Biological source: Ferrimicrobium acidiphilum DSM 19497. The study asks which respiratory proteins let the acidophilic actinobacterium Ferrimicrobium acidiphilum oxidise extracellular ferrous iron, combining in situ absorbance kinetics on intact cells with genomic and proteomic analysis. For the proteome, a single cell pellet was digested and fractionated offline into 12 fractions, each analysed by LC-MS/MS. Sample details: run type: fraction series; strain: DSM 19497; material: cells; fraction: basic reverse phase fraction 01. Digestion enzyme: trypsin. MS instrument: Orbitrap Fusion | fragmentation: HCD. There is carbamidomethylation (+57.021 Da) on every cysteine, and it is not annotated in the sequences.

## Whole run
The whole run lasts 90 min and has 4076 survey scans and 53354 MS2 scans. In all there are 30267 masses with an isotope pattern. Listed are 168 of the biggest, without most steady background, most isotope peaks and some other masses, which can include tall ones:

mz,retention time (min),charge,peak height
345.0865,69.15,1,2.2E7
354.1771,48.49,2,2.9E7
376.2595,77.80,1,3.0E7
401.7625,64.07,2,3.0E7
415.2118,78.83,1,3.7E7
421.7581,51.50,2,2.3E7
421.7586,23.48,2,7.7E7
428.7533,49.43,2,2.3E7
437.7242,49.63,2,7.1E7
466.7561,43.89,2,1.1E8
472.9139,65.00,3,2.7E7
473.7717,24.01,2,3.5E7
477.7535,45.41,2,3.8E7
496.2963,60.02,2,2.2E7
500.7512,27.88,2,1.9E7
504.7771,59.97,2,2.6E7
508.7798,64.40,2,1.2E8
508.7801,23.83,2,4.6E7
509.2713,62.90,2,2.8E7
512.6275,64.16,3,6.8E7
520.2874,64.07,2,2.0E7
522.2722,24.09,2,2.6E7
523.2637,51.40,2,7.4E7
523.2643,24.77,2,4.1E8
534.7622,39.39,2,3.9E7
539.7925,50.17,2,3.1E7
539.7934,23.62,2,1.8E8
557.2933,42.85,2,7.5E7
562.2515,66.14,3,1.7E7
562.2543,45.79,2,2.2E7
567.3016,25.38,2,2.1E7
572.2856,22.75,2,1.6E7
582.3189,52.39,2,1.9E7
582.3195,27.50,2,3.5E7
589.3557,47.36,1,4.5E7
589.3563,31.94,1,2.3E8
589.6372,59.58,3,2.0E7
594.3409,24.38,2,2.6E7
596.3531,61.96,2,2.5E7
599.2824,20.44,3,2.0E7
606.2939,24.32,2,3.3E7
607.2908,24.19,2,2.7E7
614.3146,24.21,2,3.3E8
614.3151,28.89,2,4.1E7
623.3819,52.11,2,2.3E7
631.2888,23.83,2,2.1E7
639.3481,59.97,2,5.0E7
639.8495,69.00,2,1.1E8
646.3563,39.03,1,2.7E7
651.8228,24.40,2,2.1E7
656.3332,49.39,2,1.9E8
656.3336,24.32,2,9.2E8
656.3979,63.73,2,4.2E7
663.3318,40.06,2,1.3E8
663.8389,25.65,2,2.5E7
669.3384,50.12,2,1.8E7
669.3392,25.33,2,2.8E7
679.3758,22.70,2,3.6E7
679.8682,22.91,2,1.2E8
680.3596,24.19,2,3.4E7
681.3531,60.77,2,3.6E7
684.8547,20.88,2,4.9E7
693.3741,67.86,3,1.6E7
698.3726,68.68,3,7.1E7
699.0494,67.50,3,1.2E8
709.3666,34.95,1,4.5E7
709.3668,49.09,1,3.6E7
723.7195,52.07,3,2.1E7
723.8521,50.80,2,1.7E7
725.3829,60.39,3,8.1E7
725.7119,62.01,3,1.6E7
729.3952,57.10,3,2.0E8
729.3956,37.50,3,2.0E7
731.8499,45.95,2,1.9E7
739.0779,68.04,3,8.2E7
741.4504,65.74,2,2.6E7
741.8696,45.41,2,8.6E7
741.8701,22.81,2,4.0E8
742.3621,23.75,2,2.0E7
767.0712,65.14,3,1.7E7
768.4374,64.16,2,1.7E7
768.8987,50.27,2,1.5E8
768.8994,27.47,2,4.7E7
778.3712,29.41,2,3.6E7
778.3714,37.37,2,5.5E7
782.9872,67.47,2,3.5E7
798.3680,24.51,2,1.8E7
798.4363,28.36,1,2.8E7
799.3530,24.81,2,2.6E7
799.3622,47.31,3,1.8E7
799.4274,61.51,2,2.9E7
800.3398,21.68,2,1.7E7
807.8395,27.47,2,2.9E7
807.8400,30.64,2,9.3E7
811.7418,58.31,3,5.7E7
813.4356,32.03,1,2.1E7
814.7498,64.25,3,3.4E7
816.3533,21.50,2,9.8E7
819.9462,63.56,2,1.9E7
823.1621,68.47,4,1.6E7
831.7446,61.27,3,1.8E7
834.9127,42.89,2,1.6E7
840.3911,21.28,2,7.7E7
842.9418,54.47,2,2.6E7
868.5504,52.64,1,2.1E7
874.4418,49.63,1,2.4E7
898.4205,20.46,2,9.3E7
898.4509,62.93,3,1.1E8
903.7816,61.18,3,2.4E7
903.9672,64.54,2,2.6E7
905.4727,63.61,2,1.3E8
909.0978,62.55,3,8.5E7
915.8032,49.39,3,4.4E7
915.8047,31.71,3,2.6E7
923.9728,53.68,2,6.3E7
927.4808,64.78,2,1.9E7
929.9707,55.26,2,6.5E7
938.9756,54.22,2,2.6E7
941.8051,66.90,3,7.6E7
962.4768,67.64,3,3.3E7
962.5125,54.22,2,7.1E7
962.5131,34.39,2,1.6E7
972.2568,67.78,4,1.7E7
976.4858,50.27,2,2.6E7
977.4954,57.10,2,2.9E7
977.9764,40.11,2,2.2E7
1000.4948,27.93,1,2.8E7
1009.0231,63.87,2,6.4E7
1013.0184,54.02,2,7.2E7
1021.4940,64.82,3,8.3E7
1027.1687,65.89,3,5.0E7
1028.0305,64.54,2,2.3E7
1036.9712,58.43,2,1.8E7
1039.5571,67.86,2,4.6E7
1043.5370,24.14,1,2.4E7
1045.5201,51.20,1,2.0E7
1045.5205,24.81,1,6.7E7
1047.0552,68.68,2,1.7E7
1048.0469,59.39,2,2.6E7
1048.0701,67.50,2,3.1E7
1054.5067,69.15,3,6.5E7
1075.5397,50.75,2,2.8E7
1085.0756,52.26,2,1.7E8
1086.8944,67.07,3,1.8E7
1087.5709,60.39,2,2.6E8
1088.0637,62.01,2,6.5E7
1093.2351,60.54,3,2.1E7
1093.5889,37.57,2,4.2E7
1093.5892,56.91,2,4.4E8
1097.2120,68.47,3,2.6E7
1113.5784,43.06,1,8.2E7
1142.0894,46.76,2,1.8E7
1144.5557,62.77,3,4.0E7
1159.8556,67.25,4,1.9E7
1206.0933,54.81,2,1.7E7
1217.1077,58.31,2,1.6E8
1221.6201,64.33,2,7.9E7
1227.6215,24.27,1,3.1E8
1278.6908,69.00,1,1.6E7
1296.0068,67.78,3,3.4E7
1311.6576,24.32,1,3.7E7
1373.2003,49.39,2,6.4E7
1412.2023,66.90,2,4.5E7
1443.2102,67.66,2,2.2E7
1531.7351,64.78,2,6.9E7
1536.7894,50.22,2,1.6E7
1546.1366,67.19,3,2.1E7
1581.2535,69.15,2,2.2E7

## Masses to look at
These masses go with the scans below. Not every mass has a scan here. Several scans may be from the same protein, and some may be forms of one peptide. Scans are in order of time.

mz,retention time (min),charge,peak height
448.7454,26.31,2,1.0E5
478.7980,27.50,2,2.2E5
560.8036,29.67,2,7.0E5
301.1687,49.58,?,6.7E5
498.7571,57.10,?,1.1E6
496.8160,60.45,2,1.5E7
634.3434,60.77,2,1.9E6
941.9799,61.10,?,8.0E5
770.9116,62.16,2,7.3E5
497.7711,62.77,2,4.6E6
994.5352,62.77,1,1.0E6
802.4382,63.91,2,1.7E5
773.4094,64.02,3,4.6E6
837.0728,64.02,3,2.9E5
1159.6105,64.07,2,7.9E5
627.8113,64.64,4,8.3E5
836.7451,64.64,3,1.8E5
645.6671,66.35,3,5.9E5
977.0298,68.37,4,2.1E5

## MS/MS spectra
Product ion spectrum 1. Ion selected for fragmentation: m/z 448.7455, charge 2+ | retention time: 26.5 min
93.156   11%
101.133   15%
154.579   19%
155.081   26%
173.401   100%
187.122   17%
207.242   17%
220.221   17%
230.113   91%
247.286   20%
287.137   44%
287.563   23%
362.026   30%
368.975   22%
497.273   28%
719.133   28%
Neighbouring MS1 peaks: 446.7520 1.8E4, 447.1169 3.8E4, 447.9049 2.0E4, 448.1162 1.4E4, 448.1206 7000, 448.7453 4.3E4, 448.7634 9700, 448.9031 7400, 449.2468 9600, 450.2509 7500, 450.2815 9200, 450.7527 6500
Proposed peptide: LQASPLGPN
Est. probability: 70%
Runners-up: n/a
Source protein: N,N-dimethylformamidase beta subunit-like C-terminal domain-containing protein (FEAC_25180, A0A0D8FRJ6), if the peptide is right
Ion assignments:
230.113	y2
287.137	y3
497.273	b5

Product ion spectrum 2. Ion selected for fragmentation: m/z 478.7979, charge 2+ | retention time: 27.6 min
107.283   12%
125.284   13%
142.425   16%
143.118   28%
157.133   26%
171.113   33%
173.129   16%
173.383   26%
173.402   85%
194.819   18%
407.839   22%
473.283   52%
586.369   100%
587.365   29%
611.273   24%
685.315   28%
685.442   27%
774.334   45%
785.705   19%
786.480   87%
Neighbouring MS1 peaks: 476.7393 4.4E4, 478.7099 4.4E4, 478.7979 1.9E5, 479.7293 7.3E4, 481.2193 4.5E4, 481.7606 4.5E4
Proposed peptide: AVTVLGQIR
Est. probability: 99%
Runners-up: n/a
Source protein: Aspartate--tRNA(Asp/Asn) ligase (aspS, A0A0D8FR63)
Ion assignments:
586.369	y5
786.480	y7
473.283	y4
171.113	b2
143.118	a2
685.442	y6

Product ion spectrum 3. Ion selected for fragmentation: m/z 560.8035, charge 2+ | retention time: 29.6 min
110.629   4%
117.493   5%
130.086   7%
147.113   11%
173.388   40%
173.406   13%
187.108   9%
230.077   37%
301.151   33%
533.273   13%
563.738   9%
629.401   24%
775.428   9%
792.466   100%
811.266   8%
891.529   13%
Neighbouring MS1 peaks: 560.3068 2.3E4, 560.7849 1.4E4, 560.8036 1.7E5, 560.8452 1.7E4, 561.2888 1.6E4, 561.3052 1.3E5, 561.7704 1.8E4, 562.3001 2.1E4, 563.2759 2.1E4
Proposed peptide: GGDVYQQLLK
Est. probability: 90%
Runners-up: n/a
Source protein: ATP-dependent Clp protease proteolytic subunit (clpP1, A0A0D8FVW7)
Ion assignments:
792.466	y6
230.077	b3
629.401	y5
891.529	y7
533.273	int YQQL
147.113	y1
775.428	y6-NH3
130.086	y1-NH3

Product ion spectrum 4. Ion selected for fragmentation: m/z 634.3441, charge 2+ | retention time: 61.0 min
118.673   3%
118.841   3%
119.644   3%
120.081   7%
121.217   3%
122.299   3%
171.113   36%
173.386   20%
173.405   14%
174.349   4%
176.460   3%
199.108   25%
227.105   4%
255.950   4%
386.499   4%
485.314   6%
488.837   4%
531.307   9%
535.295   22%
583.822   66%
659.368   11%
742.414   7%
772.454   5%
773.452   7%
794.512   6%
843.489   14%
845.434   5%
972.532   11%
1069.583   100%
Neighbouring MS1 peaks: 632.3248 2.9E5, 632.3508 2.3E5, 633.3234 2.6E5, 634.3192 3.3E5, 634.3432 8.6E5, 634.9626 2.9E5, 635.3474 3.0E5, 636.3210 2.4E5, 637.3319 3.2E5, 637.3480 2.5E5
Proposed peptide: TPPEAIQGWLR
Est. probability: 99%
Runners-up: n/a
Source protein: glycine dehydrogenase (aminomethyl-transferring) (gcvPB, A0A0D8FXH1)
Ion assignments:
1069.583	y9
583.822	y10²⁺
171.113	a2
199.108	b2
535.295	y9²⁺
843.489	y7
659.368	y5
972.532	y8
531.307	y4
772.454	y6
227.105	int PE

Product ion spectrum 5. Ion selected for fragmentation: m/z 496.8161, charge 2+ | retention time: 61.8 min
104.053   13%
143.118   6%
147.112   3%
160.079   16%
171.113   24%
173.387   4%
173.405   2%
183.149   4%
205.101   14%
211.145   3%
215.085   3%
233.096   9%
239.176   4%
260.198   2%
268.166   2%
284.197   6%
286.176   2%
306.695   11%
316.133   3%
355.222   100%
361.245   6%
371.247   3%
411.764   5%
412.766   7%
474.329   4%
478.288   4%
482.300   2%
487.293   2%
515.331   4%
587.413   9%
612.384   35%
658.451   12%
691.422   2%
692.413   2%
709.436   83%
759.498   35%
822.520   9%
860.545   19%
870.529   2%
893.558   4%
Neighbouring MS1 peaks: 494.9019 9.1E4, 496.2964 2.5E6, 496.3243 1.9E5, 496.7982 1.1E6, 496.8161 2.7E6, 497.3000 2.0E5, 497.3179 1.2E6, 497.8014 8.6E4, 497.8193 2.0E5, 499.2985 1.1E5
Proposed peptide: VALPPGLGLR
Est. probability: 99%
Runners-up: n/a
Source protein: Ycf48-like protein (hcf1361, A0A0D8FWB3)
Ion assignments:
355.222	y7²⁺
709.436	y7
612.384	y6
171.113	b2
306.695	y6²⁺
822.520	y8
143.118	a2
284.197	b3
411.764	y8²⁺
893.558	y9
515.331	y5
183.149	int LP-CO
211.145	int LP
268.166	int PGL
692.413	y7-NH3
Probably co-isolated: MTTALLTLK (2+), giving y1 147.112, b2 233.096, y2 260.198, y3 361.245, y4 474.329, y5 587.413, y6 658.451, y7 759.498, y8 860.545

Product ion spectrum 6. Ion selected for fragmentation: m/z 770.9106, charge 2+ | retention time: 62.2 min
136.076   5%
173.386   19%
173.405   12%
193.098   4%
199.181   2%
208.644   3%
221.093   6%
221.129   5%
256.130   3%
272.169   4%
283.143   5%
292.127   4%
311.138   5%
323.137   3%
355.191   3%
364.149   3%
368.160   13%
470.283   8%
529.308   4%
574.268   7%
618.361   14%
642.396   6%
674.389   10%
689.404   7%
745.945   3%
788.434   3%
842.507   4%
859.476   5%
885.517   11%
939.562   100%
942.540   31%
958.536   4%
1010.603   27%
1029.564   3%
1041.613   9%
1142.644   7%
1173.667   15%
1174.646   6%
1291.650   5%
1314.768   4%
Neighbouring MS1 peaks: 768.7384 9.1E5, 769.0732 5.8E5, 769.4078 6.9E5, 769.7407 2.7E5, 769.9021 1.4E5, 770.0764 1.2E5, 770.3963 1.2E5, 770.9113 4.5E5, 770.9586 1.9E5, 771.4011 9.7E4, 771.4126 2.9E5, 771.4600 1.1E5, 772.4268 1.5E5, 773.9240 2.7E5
Proposed peptide: GYFYAPTVITGVPR
Est. probability: 99%
Runners-up: n/a
Source protein: Succinate-semialdehyde dehydrogenase [NADP(+)] GabD (gabD2, A0A0D8FTL2)
Ion assignments:
939.562	y9
1010.603	y10
1173.667	y11
368.160	b3
470.283	y9²⁺
642.396	y6
221.093	b2
283.143	int YF-CO
311.138	int YF
136.076	imm Y
529.308	y5
193.098	a2
842.507	y8
272.169	y2
Probably co-isolated: TFDFAVANPPFSVK (2+), giving b3 364.149, y6 674.389, y7 788.434, y9 958.536

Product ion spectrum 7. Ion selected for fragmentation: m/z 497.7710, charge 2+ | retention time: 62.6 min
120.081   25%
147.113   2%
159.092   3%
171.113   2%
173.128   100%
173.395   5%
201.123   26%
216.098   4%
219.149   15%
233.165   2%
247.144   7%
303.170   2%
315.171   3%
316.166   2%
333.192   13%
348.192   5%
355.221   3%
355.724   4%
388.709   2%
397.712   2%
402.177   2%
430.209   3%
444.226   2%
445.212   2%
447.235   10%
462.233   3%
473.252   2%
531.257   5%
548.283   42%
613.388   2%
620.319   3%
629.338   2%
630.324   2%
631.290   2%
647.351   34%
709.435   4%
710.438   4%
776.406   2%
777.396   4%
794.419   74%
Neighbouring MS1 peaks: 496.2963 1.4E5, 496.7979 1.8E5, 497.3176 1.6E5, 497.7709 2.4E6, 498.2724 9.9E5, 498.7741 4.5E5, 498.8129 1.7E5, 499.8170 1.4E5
Proposed peptide: SLFVTNWK
Est. probability: 99%
Runners-up: n/a
Source protein: Cytochrome bc1 complex Rieske iron-sulfur subunit (aioB, A0A0D8FXA0)
Ion assignments:
173.128	a2
794.419	y6
548.283	y4
647.351	y5
201.123	b2
120.081	imm F
219.149	int FV-CO
333.192	y2
447.235	y3
247.144	int FV
531.257	y4-NH3
348.192	b3
777.396	y6-NH3
216.098	int TN
430.209	y3-NH3
462.233	int FVTN
159.092	imm W
315.171	y5-H2O²⁺
630.324	y5-NH3
776.406	y6-H2O
629.338	y5-H2O
402.177	int TNW
316.166	y2-NH3
397.712	y6²⁺
147.113	y1
388.709	y6-H2O²⁺

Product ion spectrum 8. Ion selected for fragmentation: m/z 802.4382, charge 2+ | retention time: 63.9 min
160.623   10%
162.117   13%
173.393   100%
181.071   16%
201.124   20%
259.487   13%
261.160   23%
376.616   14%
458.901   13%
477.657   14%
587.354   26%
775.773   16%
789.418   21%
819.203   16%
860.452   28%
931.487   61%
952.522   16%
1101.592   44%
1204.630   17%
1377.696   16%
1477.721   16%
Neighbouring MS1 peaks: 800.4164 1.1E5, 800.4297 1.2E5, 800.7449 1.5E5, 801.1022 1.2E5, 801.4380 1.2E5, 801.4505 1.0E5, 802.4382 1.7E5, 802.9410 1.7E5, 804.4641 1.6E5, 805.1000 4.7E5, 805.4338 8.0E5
Proposed peptide: FILEGIAASN(+0.98)GLELR
Est. probability: 90%
Runners-up: n/a
Source protein: Kynureninase (kynU, A0A0D8FX77)
Ion assignments:
931.487	y9
1101.592	y11
860.452	y8
587.354	y5
261.160	b2
789.418	y7

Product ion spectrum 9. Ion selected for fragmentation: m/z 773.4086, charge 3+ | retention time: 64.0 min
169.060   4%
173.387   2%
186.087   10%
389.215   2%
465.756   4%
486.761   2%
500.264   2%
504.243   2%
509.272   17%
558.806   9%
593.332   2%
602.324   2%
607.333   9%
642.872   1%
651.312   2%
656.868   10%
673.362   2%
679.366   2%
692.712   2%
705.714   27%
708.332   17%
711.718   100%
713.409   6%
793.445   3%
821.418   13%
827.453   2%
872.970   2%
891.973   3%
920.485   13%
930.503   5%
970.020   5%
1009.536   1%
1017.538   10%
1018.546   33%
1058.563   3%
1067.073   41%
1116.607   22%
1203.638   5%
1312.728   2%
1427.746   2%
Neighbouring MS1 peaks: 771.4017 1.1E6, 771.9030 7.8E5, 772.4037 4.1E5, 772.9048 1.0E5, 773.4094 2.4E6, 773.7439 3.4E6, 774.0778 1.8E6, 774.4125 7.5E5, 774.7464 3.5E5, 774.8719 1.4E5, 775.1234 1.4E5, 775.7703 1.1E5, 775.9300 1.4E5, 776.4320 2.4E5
Proposed peptide: ANPPGVEILSHSPVVIGFDNQK
Est. probability: 99%
Runners-up: n/a
Source protein: N,N-dimethylformamidase beta subunit-like C-terminal domain-containing protein (FEAC_25180, A0A0D8FRJ6)
Ion assignments:
711.718	y20³⁺
1067.073	y20²⁺
1018.546	y19²⁺
1116.607	y10
708.332	y6
920.485	y8
821.418	y7
186.087	b2
558.806	y10²⁺
970.020	y18²⁺
1203.638	y11
169.060	b2-NH3
891.973	y16²⁺
1058.563	y20-NH3²⁺
593.332	int PPGVEI
651.312	y5
679.366	y19³⁺
602.324	y11²⁺
389.215	y3
504.243	y4
827.453	y15²⁺
1009.536	y19-H2O²⁺

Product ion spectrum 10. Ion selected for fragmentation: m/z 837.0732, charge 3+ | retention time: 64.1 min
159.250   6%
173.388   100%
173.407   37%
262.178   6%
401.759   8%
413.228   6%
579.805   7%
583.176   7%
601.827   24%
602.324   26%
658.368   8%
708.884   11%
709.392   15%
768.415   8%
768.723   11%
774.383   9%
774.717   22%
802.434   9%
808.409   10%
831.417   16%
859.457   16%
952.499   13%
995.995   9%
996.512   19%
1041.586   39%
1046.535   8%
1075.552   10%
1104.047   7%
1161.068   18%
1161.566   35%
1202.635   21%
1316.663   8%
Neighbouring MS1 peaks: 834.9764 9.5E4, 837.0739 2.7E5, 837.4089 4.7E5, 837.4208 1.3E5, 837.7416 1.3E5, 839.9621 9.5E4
Proposed peptide: STN(+0.98)GGTSWDSVTLPSNLGLHAHTR
Est. probability: 30%
Runners-up: STNGGTSWDSVTLPSN(+0.98)LGLHAHTR (confidence 10%)
These differ only in where the modification sits.
Source protein: Ycf48-like protein (hcf1361, A0A0D8FWB3), if the peptide is right
Ion assignments (best match):
1161.566	y22²⁺+i
602.324	y11²⁺+i
601.827	y11²⁺
774.717	y22³⁺+i
1202.635	y11
1161.068	y22²⁺
859.457	y16²⁺
709.392	y13²⁺+i
952.499	y17²⁺
708.884	y13²⁺
995.995	y18²⁺
774.383	y22³⁺
658.368	y12²⁺
1046.535	y19²⁺
413.228	y3

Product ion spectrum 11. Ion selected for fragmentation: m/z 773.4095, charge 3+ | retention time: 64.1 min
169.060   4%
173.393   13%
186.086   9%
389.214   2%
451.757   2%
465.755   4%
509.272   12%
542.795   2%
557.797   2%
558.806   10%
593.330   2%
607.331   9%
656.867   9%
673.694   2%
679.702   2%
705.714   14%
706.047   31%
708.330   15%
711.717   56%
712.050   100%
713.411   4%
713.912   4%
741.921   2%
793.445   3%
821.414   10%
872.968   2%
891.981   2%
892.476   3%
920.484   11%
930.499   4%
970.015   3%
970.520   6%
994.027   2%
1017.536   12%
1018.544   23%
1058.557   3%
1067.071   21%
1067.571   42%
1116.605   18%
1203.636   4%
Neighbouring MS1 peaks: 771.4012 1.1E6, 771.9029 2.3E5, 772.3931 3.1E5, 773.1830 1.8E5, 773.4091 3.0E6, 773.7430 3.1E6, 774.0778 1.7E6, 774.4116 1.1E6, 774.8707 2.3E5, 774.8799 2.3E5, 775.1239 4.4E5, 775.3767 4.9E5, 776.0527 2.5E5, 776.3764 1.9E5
Same precursor as scan 9 and at about the same time. The peaks in common include that scan's y10, y10²⁺, y11, y16²⁺, y18²⁺, y19²⁺, y20²⁺ and y20³⁺.
Proposed peptide: ANPPGVEILSHSPVVIGFDNQK
Est. probability: 90%
Runners-up: n/a
Source protein: N,N-dimethylformamidase beta subunit-like C-terminal domain-containing protein (FEAC_25180, A0A0D8FRJ6)
Ion assignments:
712.050	y20³⁺+i
711.717	y20³⁺
1067.571	y20²⁺+i
1018.544	y19²⁺
1067.071	y20²⁺
1116.605	y10
708.330	y6
920.484	y8
821.414	y7
558.806	y10²⁺
186.086	b2
970.520	y18²⁺+i
1203.636	y11
169.060	b2-NH3
970.015	y18²⁺
1058.557	y20-NH3²⁺
892.476	y16²⁺+i
389.214	y3
891.981	y16²⁺
593.330	int PPGVEI

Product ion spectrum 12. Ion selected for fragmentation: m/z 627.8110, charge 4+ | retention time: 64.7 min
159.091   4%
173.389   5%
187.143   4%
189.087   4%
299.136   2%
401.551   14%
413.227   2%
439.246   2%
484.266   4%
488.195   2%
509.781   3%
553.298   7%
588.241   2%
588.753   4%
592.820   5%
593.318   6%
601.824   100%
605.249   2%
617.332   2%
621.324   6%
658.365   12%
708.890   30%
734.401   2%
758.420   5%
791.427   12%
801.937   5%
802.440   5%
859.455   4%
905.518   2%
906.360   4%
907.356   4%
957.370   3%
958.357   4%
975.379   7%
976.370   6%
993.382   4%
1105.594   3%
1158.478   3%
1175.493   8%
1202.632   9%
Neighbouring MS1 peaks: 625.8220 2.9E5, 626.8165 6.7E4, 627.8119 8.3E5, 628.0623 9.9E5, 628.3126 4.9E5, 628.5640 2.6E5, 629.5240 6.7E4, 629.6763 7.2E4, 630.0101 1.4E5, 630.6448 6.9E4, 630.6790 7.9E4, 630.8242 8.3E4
Proposed peptide: STNGGTSWDSVTLPSNLGLHAHTR
Est. probability: 99%
Runners-up: n/a
Source protein: Ycf48-like protein (hcf1361, A0A0D8FWB3)
Ion assignments:
601.824	y11²⁺
708.890	y13²⁺
401.551	y11³⁺
791.427	y7
658.365	y12²⁺
1202.632	y11
1175.493	b12-H2O
553.298	y10²⁺
975.379	b10-H2O
976.370	b10-NH3
593.318	y11-NH3²⁺
621.324	y5
802.440	y15²⁺+i
758.420	y14²⁺
801.937	y15²⁺
592.820	y11-H2O²⁺
859.455	y16²⁺
189.087	b2
159.091	imm W
907.356	b9+i
484.266	y4
906.360	b9
993.382	b10
509.781	y9²⁺
1105.594	y10
439.246	y12³⁺
413.227	y3
734.401	y6
299.136	int PSN
605.249	b7

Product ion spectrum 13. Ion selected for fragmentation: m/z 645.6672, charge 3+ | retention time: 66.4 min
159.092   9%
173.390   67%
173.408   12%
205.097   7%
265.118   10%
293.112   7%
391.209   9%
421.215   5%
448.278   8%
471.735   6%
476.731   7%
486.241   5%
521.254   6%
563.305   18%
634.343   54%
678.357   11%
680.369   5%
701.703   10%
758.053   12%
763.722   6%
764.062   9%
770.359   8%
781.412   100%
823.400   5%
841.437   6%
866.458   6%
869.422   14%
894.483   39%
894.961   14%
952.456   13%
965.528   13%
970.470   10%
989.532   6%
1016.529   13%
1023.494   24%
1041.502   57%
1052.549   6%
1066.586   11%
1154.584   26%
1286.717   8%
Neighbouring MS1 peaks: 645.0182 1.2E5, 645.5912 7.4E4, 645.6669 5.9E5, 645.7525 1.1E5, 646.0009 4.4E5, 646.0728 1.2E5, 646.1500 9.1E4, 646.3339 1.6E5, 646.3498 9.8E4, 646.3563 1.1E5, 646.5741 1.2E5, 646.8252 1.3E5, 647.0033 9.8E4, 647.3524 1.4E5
Proposed peptide: FGAELHDVTAIFADTTVK
Est. probability: 99%
Runners-up: n/a
Source protein: Aspartate--tRNA(Asp/Asn) ligase (aspS, A0A0D8FR63)
Ion assignments:
781.412	y7
1041.502	b10
634.343	y6
894.483	y8
1154.584	b11
1023.494	b10-H2O
563.305	y5
869.422	b8
965.528	y9
952.456	b9-H2O
1066.586	y10
970.470	b9
391.209	y7²⁺
770.359	b7
448.278	y4
205.097	b2
476.731	b9-H2O²⁺
521.254	b10²⁺

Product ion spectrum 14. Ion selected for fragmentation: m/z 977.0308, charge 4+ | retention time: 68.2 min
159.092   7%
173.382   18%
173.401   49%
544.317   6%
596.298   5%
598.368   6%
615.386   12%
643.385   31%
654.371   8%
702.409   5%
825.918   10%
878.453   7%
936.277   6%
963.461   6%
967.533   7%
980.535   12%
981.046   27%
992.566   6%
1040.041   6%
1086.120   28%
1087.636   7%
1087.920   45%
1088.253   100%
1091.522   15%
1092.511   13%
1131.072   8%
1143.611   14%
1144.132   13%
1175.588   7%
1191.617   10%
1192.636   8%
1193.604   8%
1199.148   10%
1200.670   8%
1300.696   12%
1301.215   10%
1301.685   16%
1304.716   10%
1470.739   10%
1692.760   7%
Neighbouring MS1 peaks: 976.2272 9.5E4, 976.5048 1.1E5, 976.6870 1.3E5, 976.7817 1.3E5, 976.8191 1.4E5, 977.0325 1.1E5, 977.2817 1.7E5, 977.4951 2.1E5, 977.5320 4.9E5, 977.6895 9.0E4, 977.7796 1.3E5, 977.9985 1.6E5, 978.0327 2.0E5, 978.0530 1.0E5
Proposed peptide: YLGPLVPPEPQIWQDPIPAVDHQLVSEADIAVLKR as its M+1 isotope
Est. probability: 60%
Runners-up: n/a
Source protein: Catalase-peroxidase (katG, A0A0D8FQQ1), if the peptide is right
Ion assignments:
1088.253	y29³⁺+i
1087.920	y29³⁺
643.385	b6
1086.120	y20²⁺
981.046	y18²⁺
1300.696	y23²⁺
615.386	a6
1199.148	y22-NH3²⁺
1304.716	b12
654.371	y18³⁺
159.092	imm W
544.317	b5

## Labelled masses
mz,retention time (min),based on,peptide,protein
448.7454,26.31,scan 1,LQASPLGPN (uncertain),"N,N-dimethylformamidase beta subunit-like C-terminal domain-containing protein (A0A0D8FRJ6), if the peptide is right"
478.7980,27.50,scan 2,AVTVLGQIR,aspS
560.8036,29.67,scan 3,GGDVYQQLLK,clpP1
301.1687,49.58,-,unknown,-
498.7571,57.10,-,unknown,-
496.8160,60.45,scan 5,VALPPGLGLR,Ycf48-like protein (A0A0D8FWB3)
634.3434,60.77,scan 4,TPPEAIQGWLR,gcvPB
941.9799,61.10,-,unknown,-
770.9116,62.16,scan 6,GYFYAPTVITGVPR,gabD2
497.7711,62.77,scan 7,SLFVTNWK,aioB
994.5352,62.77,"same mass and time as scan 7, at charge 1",SLFVTNWK,aioB
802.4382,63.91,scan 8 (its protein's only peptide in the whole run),FILEGIAASN(+0.98)GLELR,kynU (rests on one peptide)
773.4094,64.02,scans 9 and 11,ANPPGVEILSHSPVVIGFDNQK,"N,N-dimethylformamidase beta subunit-like C-terminal domain-containing protein (A0A0D8FRJ6)"
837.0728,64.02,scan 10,STN(+0.98)GGTSWDSVTLPSNLGLHAHTR (only a guess),"Ycf48-like protein (A0A0D8FWB3), if the peptide is right"
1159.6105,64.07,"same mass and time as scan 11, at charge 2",ANPPGVEILSHSPVVIGFDNQK,"N,N-dimethylformamidase beta subunit-like C-terminal domain-containing protein (A0A0D8FRJ6)"
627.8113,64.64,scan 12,STNGGTSWDSVTLPSNLGLHAHTR,Ycf48-like protein (A0A0D8FWB3)
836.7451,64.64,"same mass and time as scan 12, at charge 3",STNGGTSWDSVTLPSNLGLHAHTR,Ycf48-like protein (A0A0D8FWB3)
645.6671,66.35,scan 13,FGAELHDVTAIFADTTVK,aspS
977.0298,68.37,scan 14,YLGPLVPPEPQIWQDPIPAVDHQLVSEADIAVLKR as its M+1 isotope (uncertain),"katG, if the peptide is right"

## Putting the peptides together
- Scans 2 and 13: 2 peptides of Aspartate--tRNA(Asp/Asn) ligase (aspS, A0A0D8FR63). These scans cover residues 298-315 and 403-411 of its 589 residues.
- Scans 5 and 12: 2 peptides of Ycf48-like protein (hcf1361, A0A0D8FWB3). These scans cover residues 160-169 and 306-329 of its 456 residues. Scan 10 may belong here too.